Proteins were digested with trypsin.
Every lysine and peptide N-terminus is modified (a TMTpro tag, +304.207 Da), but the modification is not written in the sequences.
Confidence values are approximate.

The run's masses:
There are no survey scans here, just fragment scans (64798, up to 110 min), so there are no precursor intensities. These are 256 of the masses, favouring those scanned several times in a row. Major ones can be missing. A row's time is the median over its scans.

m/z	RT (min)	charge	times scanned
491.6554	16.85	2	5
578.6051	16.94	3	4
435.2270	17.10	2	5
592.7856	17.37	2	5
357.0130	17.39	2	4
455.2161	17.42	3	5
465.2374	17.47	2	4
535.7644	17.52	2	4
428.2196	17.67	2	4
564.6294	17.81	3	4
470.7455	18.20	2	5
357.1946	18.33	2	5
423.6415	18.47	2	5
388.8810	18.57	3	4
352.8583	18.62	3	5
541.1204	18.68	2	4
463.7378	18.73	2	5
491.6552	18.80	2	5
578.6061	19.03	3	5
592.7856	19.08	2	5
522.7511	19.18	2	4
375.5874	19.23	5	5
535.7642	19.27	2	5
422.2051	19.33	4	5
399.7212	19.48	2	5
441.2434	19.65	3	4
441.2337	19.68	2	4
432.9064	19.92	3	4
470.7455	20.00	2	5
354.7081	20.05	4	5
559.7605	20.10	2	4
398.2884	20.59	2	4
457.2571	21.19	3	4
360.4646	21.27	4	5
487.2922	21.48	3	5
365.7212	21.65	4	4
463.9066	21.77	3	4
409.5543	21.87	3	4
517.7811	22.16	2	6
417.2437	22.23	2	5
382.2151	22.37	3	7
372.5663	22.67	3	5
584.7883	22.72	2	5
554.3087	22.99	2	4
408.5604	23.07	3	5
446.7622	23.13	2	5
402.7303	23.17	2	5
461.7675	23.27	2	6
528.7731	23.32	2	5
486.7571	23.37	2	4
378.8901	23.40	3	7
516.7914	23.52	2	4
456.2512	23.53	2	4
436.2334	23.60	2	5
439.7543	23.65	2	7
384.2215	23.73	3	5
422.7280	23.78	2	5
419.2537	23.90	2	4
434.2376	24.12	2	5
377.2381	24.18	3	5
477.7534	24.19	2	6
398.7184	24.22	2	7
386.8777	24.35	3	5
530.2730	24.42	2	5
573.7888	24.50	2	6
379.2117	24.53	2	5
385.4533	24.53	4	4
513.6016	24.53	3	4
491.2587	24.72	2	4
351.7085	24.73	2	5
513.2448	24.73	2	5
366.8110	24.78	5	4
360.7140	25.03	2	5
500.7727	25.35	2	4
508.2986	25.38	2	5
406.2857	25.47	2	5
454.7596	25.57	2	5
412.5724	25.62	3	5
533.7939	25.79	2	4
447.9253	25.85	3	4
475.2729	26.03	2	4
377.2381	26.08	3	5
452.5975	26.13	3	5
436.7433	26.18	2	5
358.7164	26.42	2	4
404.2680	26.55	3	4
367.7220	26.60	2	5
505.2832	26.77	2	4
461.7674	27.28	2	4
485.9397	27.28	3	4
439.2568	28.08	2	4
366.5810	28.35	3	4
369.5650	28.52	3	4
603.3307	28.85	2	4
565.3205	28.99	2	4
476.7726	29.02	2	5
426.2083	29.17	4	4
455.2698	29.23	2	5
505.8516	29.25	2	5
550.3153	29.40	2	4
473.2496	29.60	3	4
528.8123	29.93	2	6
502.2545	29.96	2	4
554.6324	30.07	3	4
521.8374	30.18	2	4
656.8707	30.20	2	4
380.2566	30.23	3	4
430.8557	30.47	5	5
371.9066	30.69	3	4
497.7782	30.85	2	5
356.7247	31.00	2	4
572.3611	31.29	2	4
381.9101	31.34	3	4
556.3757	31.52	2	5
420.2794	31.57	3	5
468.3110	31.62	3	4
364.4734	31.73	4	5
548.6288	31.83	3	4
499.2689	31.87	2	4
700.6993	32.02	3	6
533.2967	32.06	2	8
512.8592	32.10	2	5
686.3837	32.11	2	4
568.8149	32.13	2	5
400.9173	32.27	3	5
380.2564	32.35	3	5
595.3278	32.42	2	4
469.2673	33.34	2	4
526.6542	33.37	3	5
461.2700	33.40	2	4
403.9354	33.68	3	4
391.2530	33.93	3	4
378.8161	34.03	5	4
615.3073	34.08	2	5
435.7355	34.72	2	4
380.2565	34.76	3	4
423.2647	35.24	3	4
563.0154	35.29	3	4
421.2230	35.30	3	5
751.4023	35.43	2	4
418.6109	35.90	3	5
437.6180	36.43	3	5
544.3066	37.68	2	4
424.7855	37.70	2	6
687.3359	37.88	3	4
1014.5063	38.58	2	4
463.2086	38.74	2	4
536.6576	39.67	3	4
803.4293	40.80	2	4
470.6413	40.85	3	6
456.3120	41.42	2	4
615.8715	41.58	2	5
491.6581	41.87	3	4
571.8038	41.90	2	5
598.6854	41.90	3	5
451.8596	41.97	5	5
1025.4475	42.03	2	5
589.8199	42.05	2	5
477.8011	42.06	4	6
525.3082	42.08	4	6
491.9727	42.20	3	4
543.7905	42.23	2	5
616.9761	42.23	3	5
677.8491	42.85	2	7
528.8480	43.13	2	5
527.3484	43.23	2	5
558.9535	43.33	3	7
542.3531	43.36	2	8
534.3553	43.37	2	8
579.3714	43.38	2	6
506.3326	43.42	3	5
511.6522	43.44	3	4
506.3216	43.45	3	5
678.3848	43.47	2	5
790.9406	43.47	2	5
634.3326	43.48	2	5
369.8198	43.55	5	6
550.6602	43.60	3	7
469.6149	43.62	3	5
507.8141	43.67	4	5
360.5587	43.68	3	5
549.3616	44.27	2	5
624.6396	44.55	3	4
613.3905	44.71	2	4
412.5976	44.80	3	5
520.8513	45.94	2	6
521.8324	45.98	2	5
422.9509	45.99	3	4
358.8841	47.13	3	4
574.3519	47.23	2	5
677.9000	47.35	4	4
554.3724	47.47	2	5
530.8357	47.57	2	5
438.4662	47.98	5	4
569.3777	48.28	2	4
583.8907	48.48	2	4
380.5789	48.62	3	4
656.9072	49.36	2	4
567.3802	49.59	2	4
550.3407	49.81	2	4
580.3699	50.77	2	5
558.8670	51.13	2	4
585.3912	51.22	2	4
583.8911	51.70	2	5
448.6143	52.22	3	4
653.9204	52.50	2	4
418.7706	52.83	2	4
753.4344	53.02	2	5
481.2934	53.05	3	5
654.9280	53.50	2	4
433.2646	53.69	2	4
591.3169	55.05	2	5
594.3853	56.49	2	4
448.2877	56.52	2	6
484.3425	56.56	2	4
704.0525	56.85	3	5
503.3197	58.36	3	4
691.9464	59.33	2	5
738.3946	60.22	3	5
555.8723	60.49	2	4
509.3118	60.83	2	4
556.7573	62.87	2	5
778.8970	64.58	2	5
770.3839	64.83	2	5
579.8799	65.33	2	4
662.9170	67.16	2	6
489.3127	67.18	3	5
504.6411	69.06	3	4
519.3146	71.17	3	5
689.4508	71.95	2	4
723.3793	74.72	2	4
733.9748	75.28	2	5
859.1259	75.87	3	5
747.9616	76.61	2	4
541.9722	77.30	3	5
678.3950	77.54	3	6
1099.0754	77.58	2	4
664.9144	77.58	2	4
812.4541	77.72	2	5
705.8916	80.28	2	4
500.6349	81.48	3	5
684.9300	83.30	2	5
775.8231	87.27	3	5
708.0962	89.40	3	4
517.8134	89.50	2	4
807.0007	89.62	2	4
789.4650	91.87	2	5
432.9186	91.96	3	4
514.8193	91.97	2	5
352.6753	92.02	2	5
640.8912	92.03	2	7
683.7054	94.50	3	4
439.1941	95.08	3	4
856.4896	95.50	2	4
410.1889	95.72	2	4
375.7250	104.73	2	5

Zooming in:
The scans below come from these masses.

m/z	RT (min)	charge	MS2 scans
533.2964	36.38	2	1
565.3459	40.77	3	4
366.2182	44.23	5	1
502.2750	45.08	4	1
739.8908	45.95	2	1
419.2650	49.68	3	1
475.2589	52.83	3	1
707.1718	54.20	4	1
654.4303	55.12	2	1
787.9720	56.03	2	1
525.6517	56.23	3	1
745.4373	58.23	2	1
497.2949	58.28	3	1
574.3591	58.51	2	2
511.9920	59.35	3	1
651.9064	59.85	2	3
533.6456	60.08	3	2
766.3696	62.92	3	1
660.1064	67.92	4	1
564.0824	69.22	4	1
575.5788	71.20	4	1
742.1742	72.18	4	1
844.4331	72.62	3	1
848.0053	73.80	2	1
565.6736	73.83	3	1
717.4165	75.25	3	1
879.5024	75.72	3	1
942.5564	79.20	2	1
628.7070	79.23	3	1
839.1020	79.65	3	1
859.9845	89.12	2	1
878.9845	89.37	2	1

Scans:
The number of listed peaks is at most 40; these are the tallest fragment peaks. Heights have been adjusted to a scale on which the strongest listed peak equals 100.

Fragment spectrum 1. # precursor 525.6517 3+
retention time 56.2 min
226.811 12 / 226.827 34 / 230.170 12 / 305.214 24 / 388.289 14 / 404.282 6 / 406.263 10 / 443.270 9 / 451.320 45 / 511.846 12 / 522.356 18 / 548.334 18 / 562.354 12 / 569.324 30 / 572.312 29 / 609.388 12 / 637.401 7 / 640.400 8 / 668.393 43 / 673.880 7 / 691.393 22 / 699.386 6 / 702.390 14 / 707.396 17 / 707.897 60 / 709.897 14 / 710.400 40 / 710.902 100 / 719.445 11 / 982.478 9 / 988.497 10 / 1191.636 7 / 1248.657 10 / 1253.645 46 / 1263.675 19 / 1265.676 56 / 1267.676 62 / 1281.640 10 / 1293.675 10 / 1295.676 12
Marked peaks: whole tag at 305.214, b1 at 406.263, y1 at 451.320, y2 at 522.356, b2 at 569.324, y3 at 609.388, a3 at 640.400, b3 at 668.393
Candidate: TYVINASAK, secure

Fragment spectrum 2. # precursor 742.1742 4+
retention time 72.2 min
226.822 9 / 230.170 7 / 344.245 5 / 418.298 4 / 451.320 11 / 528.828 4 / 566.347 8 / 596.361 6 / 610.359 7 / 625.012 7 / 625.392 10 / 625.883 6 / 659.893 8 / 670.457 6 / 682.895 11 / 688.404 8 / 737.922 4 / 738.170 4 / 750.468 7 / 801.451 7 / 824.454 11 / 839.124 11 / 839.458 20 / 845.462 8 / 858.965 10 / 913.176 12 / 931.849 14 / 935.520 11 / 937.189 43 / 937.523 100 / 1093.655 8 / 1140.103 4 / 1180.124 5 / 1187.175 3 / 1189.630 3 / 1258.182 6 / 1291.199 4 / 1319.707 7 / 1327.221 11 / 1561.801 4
Marked peaks: b3 2+ at 344.245, b1 at 418.298, y1 at 451.320, b7 2+ at 528.828, y2 at 566.347, b8 2+ at 610.359, b14 3+ at 625.012, b9 2+ at 659.893, b3-NH3 at 670.457, y9 2+ at 682.895, b10 2+ at 688.404, precursor-NH3 4+ at 737.922, precursor-NH3 4+ M+1 at 738.170, y4 at 750.468, b12 2+ at 801.451, y12 2+ at 824.454, b20 3+ at 839.124, b20 3+ M+1 at 839.458, b13 2+ at 858.965, y7 at 1093.655, y18 2+ at 1140.103, b20 2+ at 1258.182
Candidate: IIRPSANYVGPEDRPFVALDK, secure

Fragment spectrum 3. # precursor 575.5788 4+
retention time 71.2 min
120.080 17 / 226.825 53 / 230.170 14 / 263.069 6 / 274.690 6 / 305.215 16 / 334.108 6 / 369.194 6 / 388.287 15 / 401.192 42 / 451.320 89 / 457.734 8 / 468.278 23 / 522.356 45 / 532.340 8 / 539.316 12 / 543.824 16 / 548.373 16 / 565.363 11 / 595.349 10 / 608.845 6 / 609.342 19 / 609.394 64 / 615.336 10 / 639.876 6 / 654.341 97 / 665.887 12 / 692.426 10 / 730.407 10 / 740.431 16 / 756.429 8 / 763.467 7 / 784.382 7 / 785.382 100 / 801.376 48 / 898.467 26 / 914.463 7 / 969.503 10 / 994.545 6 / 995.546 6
Marked peaks: imm. F at 120.080, whole tag at 305.215, y1 at 451.320, b4 2+ at 543.824, y2 at 565.363, b5 2+ at 609.342, b6 2+ at 665.887, b7 2+ at 730.407
Candidate: KYEGMLEQFNK, secure
Likely co-fragmented peptide: YADMLAM(+15.99)SAK, 3+, precursor 575.64. Ions: y2 at 522.356, b2 at 539.316, b3 at 654.341, b4 at 785.382, b5 at 898.467, b6 at 969.503

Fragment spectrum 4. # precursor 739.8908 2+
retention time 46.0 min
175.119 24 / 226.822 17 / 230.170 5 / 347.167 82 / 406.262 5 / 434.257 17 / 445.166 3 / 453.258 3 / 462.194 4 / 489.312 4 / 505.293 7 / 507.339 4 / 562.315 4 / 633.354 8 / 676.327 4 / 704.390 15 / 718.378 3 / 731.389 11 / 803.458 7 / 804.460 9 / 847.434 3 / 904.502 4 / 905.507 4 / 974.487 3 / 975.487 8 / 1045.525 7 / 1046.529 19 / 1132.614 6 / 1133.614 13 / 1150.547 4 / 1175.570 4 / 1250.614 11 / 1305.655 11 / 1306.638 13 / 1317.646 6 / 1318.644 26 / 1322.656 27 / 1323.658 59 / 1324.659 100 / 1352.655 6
Marked peaks: y1 at 175.119, y3 at 347.167, a1 at 406.262, b1 at 434.257, y4-NH3 at 445.166, y4 at 462.194, b2 at 505.293, b3 at 562.315, b4 at 633.354, y6 at 676.327, b5 at 704.390, b6 at 803.458, b7 at 904.502, b7 M+1 at 905.507, y10 at 974.487, y11 at 1045.525, b9 at 1132.614
Candidate: EAGAAVTLDGDR, secure

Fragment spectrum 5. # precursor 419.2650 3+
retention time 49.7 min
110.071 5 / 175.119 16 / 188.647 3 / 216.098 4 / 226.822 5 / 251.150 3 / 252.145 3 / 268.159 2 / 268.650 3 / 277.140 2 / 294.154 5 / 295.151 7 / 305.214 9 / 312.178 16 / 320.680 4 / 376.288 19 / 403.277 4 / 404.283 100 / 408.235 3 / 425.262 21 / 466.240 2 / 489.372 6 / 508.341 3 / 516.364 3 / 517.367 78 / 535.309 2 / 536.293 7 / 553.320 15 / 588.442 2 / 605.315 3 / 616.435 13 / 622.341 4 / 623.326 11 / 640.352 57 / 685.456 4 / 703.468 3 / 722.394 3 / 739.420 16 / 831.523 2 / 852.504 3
Marked peaks: imm. H at 110.071, y1 at 175.119, SQ internal at 216.098, LH internal at 251.150, y4-NH3 2+ at 268.650, y2-NH3 at 295.151, whole tag at 305.214, y2 at 312.178, y5 2+ at 320.680, a1 at 376.288, b1 at 404.283, y3-NH3 at 408.235, y3 at 425.262, SQLH internal at 466.240, a2 at 489.372, b2 at 517.367, y4-H2O at 535.309, y4-NH3 at 536.293, y4 at 553.320, a3 at 588.442, b3 at 616.435, y5-H2O at 622.341, y5-NH3 at 623.326, y5 at 640.352, b4-H2O at 685.456, b4 at 703.468, y6-NH3 at 722.394, y6 at 739.420, b5 at 831.523, y7 at 852.504
Candidate: VIVSQLHR, secure

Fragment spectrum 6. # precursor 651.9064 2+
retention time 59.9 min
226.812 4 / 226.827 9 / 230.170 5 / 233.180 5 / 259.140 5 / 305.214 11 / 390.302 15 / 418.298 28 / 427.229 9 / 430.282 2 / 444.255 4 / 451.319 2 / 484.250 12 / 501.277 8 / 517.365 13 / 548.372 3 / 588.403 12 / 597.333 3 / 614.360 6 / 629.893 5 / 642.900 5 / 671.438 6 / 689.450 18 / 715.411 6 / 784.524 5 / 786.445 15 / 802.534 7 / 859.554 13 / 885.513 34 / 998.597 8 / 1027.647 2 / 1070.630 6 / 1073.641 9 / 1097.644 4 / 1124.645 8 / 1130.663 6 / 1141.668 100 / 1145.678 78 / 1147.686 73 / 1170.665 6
Marked peaks: y2-NH3 at 259.140, whole tag at 305.214, a1 at 390.302, b1 at 418.298, y4-NH3 at 427.229, y4 at 444.255, y5-NH3 at 484.250, y5 at 501.277, b2 at 517.365, b3 at 588.403, y6-NH3 at 597.333, y6 at 614.360, precursor-H2O 2+ at 642.900, b4-H2O at 671.438, b4 at 689.450, y7 at 715.411, b5-H2O at 784.524, y8 at 786.445, b5 at 802.534, b6 at 859.554, y9 at 885.513, b8 at 1027.647
Candidate: IVATIGPATR, secure

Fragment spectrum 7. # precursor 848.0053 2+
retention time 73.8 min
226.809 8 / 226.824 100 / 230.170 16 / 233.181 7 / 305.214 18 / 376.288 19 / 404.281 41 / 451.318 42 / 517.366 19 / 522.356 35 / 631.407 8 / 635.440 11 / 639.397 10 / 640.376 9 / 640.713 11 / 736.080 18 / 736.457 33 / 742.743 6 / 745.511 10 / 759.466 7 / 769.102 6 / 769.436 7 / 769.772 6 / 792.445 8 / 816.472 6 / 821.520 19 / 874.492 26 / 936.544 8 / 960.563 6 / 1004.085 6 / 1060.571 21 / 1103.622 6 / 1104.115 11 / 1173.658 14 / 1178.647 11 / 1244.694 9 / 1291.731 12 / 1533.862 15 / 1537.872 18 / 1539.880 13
Marked peaks: whole tag at 305.214, a1 at 376.288, b1 at 404.281, y1 at 451.318, b2 at 517.366, y2 at 522.356, b3 at 631.407, y3 at 635.440, b4 at 759.466, y4 at 821.520, b5 at 874.492, y5 at 936.544, b6 at 1060.571, b7 at 1173.658, y7 at 1178.647, b8 at 1244.694, y8 at 1291.731
Candidate: VINQDWIAK, secure

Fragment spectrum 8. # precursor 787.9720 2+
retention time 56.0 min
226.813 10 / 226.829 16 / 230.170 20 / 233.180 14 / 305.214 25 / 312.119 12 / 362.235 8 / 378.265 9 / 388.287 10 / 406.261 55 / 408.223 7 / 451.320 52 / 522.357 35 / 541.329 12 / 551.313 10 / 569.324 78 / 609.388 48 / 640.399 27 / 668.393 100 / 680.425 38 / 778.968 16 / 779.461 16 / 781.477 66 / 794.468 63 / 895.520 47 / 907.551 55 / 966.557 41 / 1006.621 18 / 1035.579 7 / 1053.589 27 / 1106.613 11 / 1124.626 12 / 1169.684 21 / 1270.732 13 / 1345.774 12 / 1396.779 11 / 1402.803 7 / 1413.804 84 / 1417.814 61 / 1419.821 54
Same neutral mass as scan 1, in a different charge state and at about the same time. Recurring here: scan 1's b1, b2, b3, y1, y2 and y3.
Marked peaks: whole tag at 305.214, a1 at 378.265, b1 at 406.261, y1 at 451.320, y2 at 522.357, a2 at 541.329, b2-H2O at 551.313, b2 at 569.324, y3 at 609.388, a3 at 640.399, b3 at 668.393, y4 at 680.425, precursor-H2O 2+ at 778.968, precursor-NH3 2+ at 779.461, b4 at 781.477, y5 at 794.468, b5 at 895.520, y6 at 907.551, b6 at 966.557, y7 at 1006.621, b7-H2O at 1035.579, b7 at 1053.589, b8-H2O at 1106.613, b8 at 1124.626, y8 at 1169.684
Candidate: TYVINASAK, secure

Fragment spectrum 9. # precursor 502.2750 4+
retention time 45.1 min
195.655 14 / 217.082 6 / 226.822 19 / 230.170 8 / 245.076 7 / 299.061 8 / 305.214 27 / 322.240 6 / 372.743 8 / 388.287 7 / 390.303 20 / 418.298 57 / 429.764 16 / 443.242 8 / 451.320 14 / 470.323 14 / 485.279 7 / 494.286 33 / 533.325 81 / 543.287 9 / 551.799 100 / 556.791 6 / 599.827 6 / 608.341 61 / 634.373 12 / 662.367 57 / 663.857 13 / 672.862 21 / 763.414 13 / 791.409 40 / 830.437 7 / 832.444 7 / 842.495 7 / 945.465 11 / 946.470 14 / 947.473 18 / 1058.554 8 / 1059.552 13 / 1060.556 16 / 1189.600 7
Marked peaks: DE-CO internal at 217.082, DE internal at 245.076, whole tag at 305.214, y3 2+ at 372.743, a1 at 390.303, b1 at 418.298, y4 2+ at 429.764, y1 at 451.320, y5-H2O 2+ at 485.279, y5 2+ at 494.286, b2 at 533.325, y6-NH3 2+ at 543.287, y6 2+ at 551.799, y7-NH3 2+ at 599.827, y7 2+ at 608.341, a3 at 634.373, b3 at 662.367, y8-H2O 2+ at 663.857, y8 2+ at 672.862, a4 at 763.414, b4 at 791.409
Candidate: IDEELDENHRK, secure

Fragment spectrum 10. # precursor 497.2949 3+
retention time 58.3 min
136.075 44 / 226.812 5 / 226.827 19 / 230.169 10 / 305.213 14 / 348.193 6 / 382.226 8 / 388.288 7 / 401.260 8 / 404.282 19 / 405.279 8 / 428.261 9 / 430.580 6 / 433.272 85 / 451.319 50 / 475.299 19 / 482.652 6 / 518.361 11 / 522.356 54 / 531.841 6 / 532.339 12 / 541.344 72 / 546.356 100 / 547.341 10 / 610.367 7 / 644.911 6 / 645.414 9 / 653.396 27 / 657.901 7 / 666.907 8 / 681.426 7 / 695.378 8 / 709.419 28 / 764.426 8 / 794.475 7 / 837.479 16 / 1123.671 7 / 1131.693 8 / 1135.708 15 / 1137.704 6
Marked peaks: imm. Y at 136.075, whole tag at 305.213, a1 at 405.279, b1 at 433.272, y1 at 451.319, a2 at 518.361, y2 at 522.356, b2 at 546.356, y3 at 653.396, a3 at 681.426, b3 at 709.419, y4-NH3 at 764.426, b4 at 837.479
Candidate: QIYQMAK, secure

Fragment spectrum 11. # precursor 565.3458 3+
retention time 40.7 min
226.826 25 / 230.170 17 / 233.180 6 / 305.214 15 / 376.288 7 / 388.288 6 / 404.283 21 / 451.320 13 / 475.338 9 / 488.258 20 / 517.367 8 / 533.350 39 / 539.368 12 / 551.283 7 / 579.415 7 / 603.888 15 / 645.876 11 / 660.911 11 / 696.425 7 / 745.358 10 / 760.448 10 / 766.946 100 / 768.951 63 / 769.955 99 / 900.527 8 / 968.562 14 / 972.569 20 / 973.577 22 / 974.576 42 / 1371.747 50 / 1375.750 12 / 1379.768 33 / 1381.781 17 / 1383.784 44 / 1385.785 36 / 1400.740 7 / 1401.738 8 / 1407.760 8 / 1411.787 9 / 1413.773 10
Marked peaks: whole tag at 305.214, a1 at 376.288, b1 at 404.283, b3 2+ at 475.338, y4 at 488.258, b2 at 517.367, b4 2+ at 539.368, b5 2+ at 603.888, y8 2+ at 645.876, b6 2+ at 660.911, b7 2+ at 696.425, y6 at 745.358
Candidate: VLKQENAQR, secure

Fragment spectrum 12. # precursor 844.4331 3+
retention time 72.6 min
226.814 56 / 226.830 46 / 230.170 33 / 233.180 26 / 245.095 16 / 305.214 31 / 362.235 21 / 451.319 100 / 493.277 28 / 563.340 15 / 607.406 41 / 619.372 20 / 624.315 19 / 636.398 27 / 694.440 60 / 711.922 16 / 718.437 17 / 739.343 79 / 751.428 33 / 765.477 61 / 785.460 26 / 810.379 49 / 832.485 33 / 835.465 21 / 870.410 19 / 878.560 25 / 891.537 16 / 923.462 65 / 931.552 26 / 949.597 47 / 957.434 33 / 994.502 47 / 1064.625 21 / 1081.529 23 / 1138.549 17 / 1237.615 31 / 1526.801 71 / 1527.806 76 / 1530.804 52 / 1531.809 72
Marked peaks: whole tag at 305.214, b3 at 619.372, b4 at 718.437, b5 at 832.485, y7 at 870.410, b6 at 931.552, y8 at 957.434
Candidate: SINVNVPM(+15.99)ASQISPSYFNSR, probable
Likely co-fragmented peptide: GMMDAIASGVK, 2+, precursor 844.47. Ions: y1 at 451.319, b2 at 493.277, y3 at 607.406, b3 at 624.315, y4 at 694.440, b4 at 739.343, y5 at 765.477, b5 at 810.379, y6 at 878.560, b6 at 923.462, y7 at 949.597, b7 at 994.502, y8 at 1064.625, b8 at 1081.529, b9 at 1138.549, b10 at 1237.615

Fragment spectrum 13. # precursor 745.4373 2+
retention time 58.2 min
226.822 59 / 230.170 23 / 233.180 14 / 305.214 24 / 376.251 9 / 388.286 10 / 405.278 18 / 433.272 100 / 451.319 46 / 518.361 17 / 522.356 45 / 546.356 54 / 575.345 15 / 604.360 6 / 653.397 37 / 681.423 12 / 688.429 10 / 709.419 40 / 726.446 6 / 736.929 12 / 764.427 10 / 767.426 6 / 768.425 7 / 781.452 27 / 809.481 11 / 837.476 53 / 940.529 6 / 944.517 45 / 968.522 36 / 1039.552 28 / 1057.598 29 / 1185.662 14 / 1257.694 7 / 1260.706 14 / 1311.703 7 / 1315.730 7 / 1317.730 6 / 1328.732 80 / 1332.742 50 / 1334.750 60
The same neutral mass as scan 10, in a different charge state and at about the same time. Recurring here: that scan's b1, b2, b3, b4, y1, y2 and y3.
Marked peaks: whole tag at 305.214, a1 at 405.278, b1 at 433.272, y1 at 451.319, a2 at 518.361, y2 at 522.356, b2 at 546.356, y3 at 653.397, a3 at 681.423, b3 at 709.419, precursor-NH3 2+ at 736.929, y4-NH3 at 764.427, y4 at 781.452, a4 at 809.481, b4 at 837.476, y5 at 944.517, b5 at 968.522, b6 at 1039.552, y6 at 1057.598
Candidate: QIYQMAK, secure

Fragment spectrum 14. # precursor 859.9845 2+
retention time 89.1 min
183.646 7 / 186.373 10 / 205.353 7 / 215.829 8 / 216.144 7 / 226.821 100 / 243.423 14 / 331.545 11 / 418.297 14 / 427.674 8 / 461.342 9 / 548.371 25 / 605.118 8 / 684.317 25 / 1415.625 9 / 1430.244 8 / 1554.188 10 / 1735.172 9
Marked peaks: no assignments
Candidate: unassigned

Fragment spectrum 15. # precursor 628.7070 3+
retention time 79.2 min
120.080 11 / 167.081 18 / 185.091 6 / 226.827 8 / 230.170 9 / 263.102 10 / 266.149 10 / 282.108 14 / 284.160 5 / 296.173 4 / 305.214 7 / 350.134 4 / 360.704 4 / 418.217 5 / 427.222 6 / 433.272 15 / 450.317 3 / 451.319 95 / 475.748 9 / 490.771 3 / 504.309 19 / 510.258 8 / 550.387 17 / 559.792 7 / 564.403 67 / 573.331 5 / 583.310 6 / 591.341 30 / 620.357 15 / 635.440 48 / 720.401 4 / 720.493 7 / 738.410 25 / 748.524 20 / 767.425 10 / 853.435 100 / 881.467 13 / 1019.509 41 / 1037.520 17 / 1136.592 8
Marked peaks: imm. F at 120.080, PS-H2O internal at 167.081, PS internal at 185.091, FD internal at 263.102, PSV-H2O internal at 266.149, PSV internal at 284.160, whole tag at 305.214, SFD internal at 350.134, b1 at 433.272, y1 at 451.319, b2 at 504.309, y2 at 564.403, b3-H2O at 573.331, b3 at 591.341, y3 at 635.440, b4-H2O at 720.401, b4 at 738.410, y4 at 748.524, b5 at 853.435, b7-H2O at 1019.509, b7 at 1037.520, b8 at 1136.592
Candidate: QASFDPSVLAIK, secure
Likely co-fragmented peptide: SDLFNVNAGIVK, 3+, precursor 629.04. Ions: y2 at 550.387, b3 at 620.357, y4 at 720.493, b4 at 767.425, b5 at 881.467

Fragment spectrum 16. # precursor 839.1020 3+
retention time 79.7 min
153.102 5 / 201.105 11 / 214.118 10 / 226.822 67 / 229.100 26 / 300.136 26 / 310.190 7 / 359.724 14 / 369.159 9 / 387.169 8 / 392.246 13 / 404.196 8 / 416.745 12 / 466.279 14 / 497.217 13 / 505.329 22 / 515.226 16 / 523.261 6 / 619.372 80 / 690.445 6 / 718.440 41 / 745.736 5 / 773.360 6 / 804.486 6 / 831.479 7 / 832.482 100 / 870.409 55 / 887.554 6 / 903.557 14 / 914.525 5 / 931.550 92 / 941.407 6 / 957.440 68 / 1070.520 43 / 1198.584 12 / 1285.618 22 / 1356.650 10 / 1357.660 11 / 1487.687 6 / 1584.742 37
Against scan 12, the neutral mass is about 15.99 Da lighter. Recurring here: that scan's b3, b4, b5, b6, y7 and y8.
Marked peaks: PM-CO internal at 201.105, NV internal at 214.118, PM internal at 229.100, PMA internal at 300.136, PMAS internal at 387.169, b1 at 392.246, b2 at 505.329, PMASQ internal at 515.226, y4 at 523.261, b3 at 619.372, a4 at 690.445, b4 at 718.440, y6 at 773.360, a5 at 804.486, b5 at 832.482, y7 at 870.409, a6 at 903.557, b6-NH3 at 914.525, b6 at 931.550, y8 at 957.440, y9 at 1070.520, y10 at 1198.584, y11 at 1285.618, y12 at 1356.650, y12 M+1 at 1357.660, y13 at 1487.687, y14 at 1584.742
Candidate: SINVNVPMASQISPSYFNSR, secure

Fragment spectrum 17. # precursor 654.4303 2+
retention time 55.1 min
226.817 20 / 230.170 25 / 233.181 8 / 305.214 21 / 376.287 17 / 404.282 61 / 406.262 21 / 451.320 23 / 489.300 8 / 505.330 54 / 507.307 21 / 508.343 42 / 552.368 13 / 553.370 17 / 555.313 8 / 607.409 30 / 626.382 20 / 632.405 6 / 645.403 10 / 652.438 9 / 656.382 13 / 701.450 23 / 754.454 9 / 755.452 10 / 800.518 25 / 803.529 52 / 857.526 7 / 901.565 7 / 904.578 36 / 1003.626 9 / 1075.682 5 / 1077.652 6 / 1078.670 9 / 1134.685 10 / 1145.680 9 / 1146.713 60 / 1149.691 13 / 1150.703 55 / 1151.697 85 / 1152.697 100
Marked peaks: whole tag at 305.214, a1 at 376.287, b1 at 404.282, y1 at 451.320, b2 at 505.330, y2 at 508.343, y3 at 607.409, b4 at 701.450, b5 at 800.518, y5 at 803.529, y6 at 904.578
Candidate: VTPVVGK, probable

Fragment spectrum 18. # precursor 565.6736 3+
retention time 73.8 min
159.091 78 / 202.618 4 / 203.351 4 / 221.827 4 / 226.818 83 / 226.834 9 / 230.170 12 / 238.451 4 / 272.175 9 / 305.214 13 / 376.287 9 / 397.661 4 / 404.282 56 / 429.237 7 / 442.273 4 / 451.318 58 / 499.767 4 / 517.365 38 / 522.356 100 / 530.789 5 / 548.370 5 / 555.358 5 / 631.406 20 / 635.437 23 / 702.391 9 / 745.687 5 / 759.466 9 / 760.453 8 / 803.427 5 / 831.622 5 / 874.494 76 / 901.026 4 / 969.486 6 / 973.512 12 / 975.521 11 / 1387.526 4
The same neutral mass as scan 7, in a different charge state and at about the same time. The peaks in common include scan 7's b1, b2, b3, b4, b5, y1, y2 and y3.
Marked peaks: imm. W at 159.091, whole tag at 305.214, a1 at 376.287, b1 at 404.282, y1 at 451.318, b2 at 517.365, y2 at 522.356, b3 at 631.406, y3 at 635.437, b4 at 759.466, b5 at 874.494
Candidate: VINQDWIAK, secure

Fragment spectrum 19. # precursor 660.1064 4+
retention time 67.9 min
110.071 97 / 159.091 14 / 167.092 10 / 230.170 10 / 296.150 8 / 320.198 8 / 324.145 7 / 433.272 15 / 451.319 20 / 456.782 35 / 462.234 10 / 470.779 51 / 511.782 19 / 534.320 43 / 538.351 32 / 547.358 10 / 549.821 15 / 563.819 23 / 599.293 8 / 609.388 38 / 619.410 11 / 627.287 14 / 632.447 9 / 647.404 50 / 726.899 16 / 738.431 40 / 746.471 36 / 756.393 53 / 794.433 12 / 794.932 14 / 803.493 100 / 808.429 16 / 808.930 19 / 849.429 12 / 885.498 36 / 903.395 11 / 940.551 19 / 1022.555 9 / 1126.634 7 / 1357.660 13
Marked peaks: imm. H at 110.071, imm. W at 159.091, HW-CO internal at 296.150, HW internal at 324.145, b2 at 433.272, y1 at 451.319, b7 2+ at 470.779, y6 2+ at 511.782, b3 at 534.320, y2 at 538.351, b8 2+ at 563.819, y3 at 609.388, a4 at 619.410, PTAGYH internal at 627.287, b4 at 647.404, b12 2+ at 726.899, y4 at 738.431, b5 at 746.471, y11 2+ at 756.393, b6 at 803.493, b13 2+ at 808.429, b13 2+ M+1 at 808.930, y12 2+ at 849.429, y5 at 885.498, b7 at 940.551, y6 at 1022.555, b8 at 1126.634
Candidate: GATIVGHWPTAGYHFEASK, secure

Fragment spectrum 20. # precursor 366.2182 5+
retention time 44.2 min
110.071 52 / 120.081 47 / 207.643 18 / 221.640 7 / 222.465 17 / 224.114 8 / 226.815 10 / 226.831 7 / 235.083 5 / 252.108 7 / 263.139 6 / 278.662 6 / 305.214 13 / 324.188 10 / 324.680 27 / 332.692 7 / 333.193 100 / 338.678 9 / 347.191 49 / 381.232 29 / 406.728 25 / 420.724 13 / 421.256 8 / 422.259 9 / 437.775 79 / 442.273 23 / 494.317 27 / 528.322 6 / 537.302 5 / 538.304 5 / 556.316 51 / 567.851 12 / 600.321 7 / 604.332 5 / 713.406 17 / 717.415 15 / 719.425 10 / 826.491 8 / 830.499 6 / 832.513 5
Marked peaks: imm. H at 110.071, imm. F at 120.081, b1 2+ at 221.640, NH-CO internal at 224.114, NH internal at 252.108, b2 2+ at 278.662, whole tag at 305.214, b3-NH3 2+ at 338.678, b3 2+ at 347.191, y4 2+ at 381.232, b4 2+ at 420.724, y5 2+ at 437.775, b1 at 442.273, y6 2+ at 494.317, a2 at 528.322, b2-H2O at 538.304, b2 at 556.316, y7 2+ at 567.851
Candidate: HNHFLLN(-17.03)GKR, favoured

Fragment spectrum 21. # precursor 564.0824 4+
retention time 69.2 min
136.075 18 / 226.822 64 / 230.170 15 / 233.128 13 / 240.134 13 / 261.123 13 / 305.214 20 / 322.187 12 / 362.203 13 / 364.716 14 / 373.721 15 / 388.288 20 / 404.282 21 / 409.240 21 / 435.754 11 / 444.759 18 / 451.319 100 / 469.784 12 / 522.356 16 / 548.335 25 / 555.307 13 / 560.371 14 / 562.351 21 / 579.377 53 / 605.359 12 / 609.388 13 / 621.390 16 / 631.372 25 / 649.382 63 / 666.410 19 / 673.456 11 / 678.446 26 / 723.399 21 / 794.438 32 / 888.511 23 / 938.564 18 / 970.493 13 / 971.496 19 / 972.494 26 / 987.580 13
Marked peaks: imm. Y at 136.075, PY-CO internal at 233.128, PAA internal at 240.134, PY internal at 261.123, whole tag at 305.214, b1 at 404.282, y1 at 451.319, y5 2+ at 469.784, b3 at 548.335, y2-NH3 at 562.351, y2 at 579.377, a4 at 621.390, b4-H2O at 631.372, b4 at 649.382, y3 at 678.446, b7 at 888.511, y5 at 938.564, b8 at 987.580
Candidate: VSGTPAAVINTPYVQK, secure

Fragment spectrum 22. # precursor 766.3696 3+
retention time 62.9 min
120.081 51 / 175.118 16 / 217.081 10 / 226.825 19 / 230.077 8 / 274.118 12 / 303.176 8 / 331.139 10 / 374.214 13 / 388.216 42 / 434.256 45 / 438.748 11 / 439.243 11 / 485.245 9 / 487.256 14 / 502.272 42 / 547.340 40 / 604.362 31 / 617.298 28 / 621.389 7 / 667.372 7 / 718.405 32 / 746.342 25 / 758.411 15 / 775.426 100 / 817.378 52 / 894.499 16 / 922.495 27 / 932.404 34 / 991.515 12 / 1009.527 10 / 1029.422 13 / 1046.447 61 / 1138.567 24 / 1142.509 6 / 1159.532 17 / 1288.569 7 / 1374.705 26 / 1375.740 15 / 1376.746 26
Marked peaks: imm. F at 120.081, y1 at 175.118, SE internal at 217.081, ND internal at 230.077, y2 at 303.176, y3 at 374.214, b1 at 434.256, y4-NH3 at 485.245, y4 at 502.272, b2 at 547.340, b3 at 604.362, y5 at 617.298, b4 at 718.405, y6 at 746.342, b5 at 775.426, y7 at 817.378, a6 at 894.499, b6 at 922.495, y8 at 932.404, b7-H2O at 991.515, b7 at 1009.527, y9-NH3 at 1029.422, y9 at 1046.447, b8 at 1138.567, y10-NH3 at 1142.509, y10 at 1159.532, y11 at 1288.569
Candidate: EIGNGFSELNDAEDQAQR, secure

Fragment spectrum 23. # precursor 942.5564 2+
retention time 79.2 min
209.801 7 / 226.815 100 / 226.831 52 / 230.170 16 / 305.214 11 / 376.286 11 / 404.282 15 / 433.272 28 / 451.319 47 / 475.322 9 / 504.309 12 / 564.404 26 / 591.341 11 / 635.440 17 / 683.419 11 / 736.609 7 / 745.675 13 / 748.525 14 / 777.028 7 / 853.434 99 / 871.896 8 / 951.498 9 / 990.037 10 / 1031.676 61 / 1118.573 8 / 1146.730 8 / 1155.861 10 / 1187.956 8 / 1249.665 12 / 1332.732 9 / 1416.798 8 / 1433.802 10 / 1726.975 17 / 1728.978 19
Same neutral mass as scan 15, in a different charge state and at about the same time. The peaks in common include that scan's b1, b2, b3, b5, y1, y2, y3 and y4.
Marked peaks: whole tag at 305.214, b1 at 433.272, y1 at 451.319, b2 at 504.309, y2 at 564.404, b3 at 591.341, y3 at 635.440, y4 at 748.525, b5 at 853.434, y7 at 1031.676, b8-H2O at 1118.573, b9 at 1249.665, b11 at 1433.802
Candidate: QASFDPSVLAIK, secure

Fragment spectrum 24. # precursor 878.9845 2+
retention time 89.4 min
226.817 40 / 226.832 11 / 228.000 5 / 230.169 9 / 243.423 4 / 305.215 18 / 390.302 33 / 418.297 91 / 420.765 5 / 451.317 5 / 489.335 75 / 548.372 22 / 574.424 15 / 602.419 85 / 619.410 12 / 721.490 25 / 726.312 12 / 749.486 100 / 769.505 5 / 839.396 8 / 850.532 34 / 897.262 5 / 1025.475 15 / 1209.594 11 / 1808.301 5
Marked peaks: no assignments
Candidate: unknown

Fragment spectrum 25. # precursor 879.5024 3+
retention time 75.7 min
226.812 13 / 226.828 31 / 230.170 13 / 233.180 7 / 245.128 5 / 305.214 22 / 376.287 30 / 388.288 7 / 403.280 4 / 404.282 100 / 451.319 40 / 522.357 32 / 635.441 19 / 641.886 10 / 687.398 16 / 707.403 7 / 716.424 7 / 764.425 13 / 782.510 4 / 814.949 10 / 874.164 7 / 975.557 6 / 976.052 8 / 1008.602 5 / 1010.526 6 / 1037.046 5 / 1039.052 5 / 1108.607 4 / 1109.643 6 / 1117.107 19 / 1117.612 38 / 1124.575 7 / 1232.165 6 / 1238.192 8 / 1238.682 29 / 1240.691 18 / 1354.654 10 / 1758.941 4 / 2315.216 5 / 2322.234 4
Marked peaks: PF internal at 245.128, whole tag at 305.214, a1 at 376.287, b1 at 404.282, y1 at 451.319, y2 at 522.357, y3 at 635.441, b6 2+ at 641.886, b4 at 687.398, b7 2+ at 707.403, PADK internal at 716.424, b8 2+ at 764.425, y4 at 782.510, b9 2+ at 814.949, y11 2+ at 975.557, y11 2+ M+1 at 976.052, y6 at 1008.602, PADKYM internal at 1010.526, y14-NH3 2+ at 1108.607, y7 at 1109.643, y14 2+ at 1117.107, y14 2+ M+1 at 1117.612
Candidate: VPADKYMNTEPFLAK, secure

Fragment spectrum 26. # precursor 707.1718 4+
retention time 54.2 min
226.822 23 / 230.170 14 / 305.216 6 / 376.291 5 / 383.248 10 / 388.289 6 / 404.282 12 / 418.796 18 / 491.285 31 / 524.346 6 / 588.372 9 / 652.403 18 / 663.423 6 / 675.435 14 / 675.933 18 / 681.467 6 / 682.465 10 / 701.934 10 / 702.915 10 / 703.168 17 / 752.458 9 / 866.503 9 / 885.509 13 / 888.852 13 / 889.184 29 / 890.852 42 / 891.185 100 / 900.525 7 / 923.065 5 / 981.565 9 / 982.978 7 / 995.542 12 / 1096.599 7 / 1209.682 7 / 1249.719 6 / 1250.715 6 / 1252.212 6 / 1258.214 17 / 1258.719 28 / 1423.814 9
Marked peaks: whole tag at 305.216, a1 at 376.291, y4 2+ at 383.248, b1 at 404.282, b2 2+ at 418.796, y6 2+ at 491.285, b4 2+ at 524.346, b5 2+ at 588.372, b6 2+ at 652.403, b7 2+ at 701.934, precursor-NH3 4+ at 702.915, precursor-NH3 4+ M+1 at 703.168, b8 2+ at 752.458, b11 2+ at 923.065, y6 at 981.565, y15 2+ at 995.542, y7 at 1096.599, y8 at 1209.682, y10 at 1423.814
Candidate: VKPNQQVTIIDSEGKTR, secure

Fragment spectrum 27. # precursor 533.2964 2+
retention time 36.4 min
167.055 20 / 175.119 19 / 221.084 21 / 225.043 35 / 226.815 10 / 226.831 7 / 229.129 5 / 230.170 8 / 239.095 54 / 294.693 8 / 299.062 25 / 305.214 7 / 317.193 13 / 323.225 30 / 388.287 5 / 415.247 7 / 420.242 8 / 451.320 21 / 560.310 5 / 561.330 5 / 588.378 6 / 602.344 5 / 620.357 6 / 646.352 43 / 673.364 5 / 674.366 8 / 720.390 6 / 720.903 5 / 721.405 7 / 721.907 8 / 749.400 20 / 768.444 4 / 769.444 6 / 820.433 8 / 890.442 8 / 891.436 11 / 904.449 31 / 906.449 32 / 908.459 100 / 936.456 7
Marked peaks: y1 at 175.119, y2-NH3 at 229.129, whole tag at 305.214, y3 at 317.193, b1 at 420.242, b3-H2O at 602.344, b3 at 620.357, y6 at 646.352, a4 at 721.405, b4 at 749.400, b5 at 820.433
Candidate: DLSEAAR, uncertain

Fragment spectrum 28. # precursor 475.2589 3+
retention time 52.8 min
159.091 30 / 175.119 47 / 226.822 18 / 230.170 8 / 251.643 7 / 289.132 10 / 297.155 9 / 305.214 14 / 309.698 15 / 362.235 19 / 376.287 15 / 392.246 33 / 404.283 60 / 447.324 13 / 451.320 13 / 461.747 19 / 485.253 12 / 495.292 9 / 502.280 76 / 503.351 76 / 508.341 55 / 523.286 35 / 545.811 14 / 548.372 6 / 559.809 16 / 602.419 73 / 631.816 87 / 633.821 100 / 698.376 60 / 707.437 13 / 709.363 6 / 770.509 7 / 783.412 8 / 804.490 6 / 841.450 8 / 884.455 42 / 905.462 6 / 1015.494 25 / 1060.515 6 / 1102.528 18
Marked peaks: imm. W at 159.091, y1 at 175.119, y4 2+ at 251.643, y2-NH3 at 289.132, whole tag at 305.214, b1 at 392.246, b5 2+ at 461.747, y4-NH3 at 485.253, a2 at 495.292, y4 at 502.280, b2 at 523.286, b7 2+ at 559.809, y6-NH3 at 698.376, b3 at 709.363, y7-NH3 at 884.455, b5-NH3 at 905.462, y8-NH3 at 1015.494
Candidate: SMWGRPVMR, secure

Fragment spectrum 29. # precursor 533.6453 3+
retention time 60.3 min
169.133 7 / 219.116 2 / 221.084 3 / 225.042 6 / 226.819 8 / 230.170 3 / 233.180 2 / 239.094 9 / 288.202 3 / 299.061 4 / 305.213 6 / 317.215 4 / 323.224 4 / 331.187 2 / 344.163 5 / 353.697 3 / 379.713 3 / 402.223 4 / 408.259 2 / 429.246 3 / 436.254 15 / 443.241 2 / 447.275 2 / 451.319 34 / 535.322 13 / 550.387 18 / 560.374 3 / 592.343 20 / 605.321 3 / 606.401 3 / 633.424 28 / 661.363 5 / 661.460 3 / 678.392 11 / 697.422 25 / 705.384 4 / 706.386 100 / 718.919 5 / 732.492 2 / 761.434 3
Marked peaks: whole tag at 305.213, PVM(+15.99) internal at 344.163, a1 at 408.259, b1 at 436.254, y5 2+ at 447.275, y1 at 451.319, b2 at 535.322, y2 at 550.387, b3 at 592.343, y3-CH4SO at 633.424, a4 at 678.392, y3 at 697.422, b4 at 706.386, y4-CH4SO at 732.492
Candidate: MVGNPVM(+15.99)VK, secure

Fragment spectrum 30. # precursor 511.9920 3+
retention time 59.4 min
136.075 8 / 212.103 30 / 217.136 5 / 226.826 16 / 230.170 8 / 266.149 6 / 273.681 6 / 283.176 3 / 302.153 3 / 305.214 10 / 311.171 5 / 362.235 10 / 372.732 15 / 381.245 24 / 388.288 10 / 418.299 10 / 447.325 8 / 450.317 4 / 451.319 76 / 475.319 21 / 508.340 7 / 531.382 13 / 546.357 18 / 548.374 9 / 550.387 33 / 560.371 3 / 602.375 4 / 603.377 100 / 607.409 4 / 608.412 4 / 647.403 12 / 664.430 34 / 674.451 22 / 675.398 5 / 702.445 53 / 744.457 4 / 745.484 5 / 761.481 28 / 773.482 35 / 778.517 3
Marked peaks: PN internal at 212.103, whole tag at 305.214, PNV internal at 311.171, b1 at 362.235, y4-NH3 2+ at 372.732, y4 2+ at 381.245, a2 at 447.325, y1 at 451.319, b2 at 475.319, b3 at 546.357, y2 at 550.387, b4 at 603.377, y3-NH3 at 647.403, y3 at 664.430, a5 at 674.451, b5 at 702.445, y4-NH3 at 744.457, a6 at 745.484, y4 at 761.481, b6 at 773.482
Candidate: GIAGVAPNVK, secure

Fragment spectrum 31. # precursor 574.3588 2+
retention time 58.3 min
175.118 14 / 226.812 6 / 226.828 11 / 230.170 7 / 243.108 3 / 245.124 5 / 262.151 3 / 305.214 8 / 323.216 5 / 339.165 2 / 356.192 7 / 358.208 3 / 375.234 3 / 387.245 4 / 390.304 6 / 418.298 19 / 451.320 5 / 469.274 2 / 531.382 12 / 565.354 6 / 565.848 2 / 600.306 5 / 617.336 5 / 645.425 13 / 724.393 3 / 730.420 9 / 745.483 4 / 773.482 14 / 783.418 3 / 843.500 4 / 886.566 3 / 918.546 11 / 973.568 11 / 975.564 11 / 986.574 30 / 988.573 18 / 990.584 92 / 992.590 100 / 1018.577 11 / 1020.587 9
Marked peaks: y1 at 175.118, y2-NH3 at 245.124, y2 at 262.151, whole tag at 305.214, INQ internal at 356.192, y3-NH3 at 358.208, y3 at 375.234, a1 at 390.304, b1 at 418.298, INQL internal at 469.274, b2 at 531.382, precursor-H2O 2+ at 565.354, precursor-NH3 2+ at 565.848, y5-NH3 at 600.306, y5 at 617.336, b3 at 645.425, y6 at 730.420, a4 at 745.483, b4 at 773.482, b5 at 886.566
Candidate: IINQLSR, secure

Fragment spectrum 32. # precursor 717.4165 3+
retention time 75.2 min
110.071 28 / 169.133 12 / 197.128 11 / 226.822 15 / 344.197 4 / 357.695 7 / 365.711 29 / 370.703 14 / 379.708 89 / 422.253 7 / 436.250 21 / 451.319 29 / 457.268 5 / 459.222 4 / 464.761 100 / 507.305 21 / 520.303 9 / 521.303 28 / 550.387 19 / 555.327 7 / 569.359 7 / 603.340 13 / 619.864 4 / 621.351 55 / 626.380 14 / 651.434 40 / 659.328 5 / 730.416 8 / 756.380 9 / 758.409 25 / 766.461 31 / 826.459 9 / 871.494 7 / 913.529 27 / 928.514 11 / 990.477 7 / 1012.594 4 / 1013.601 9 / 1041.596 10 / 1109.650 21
Marked peaks: imm. H at 110.071, PV-CO internal at 169.133, PV internal at 197.128, PVF internal at 344.197, b5-H2O 2+ at 370.703, b5 2+ at 379.708, b6 2+ at 436.250, y1 at 451.319, y5 2+ at 457.268, PVFN(+0.98) internal at 459.222, b7 2+ at 464.761, b3 at 520.303, b8 2+ at 521.303, y2 at 550.387, y7 2+ at 555.327, b4-H2O at 603.340, b4 at 621.351, y3 at 651.434, a5 at 730.416, b5 at 758.409, y4 at 766.461, b6 at 871.494, y5 at 913.529, b7 at 928.514, y6 at 1012.594, a8 at 1013.601, b8 at 1041.596, y7 at 1109.650
Candidate: GGTTHIGLPVFN(+0.98)TVK, secure

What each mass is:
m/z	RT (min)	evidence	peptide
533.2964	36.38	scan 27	DLSEAAR (uncertain)
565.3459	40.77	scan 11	VLKQENAQR
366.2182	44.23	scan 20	HNHFLLN(-17.03)GKR (uncertain)
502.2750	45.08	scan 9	IDEELDENHRK
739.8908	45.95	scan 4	EAGAAVTLDGDR
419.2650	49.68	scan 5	VIVSQLHR
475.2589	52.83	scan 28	SMWGRPVMR
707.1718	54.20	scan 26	VKPNQQVTIIDSEGKTR
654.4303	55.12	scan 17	VTPVVGK
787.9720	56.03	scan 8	TYVINASAK
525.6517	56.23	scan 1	TYVINASAK
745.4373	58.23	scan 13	QIYQMAK
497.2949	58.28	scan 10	QIYQMAK
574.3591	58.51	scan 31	IINQLSR
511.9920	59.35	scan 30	GIAGVAPNVK
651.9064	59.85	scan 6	IVATIGPATR
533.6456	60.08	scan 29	MVGNPVM(+15.99)VK
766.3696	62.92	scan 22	EIGNGFSELNDAEDQAQR
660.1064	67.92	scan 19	GATIVGHWPTAGYHFEASK
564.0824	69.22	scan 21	VSGTPAAVINTPYVQK
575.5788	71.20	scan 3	KYEGMLEQFNK
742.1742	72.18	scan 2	IIRPSANYVGPEDRPFVALDK
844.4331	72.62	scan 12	SINVNVPM(+15.99)ASQISPSYFNSR
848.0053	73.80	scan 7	VINQDWIAK
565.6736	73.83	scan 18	VINQDWIAK
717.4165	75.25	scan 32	GGTTHIGLPVFN(+0.98)TVK
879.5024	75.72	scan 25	VPADKYMNTEPFLAK
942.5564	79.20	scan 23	QASFDPSVLAIK
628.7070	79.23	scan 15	QASFDPSVLAIK
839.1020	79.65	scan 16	SINVNVPMASQISPSYFNSR
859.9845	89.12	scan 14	not assigned
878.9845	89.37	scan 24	not assigned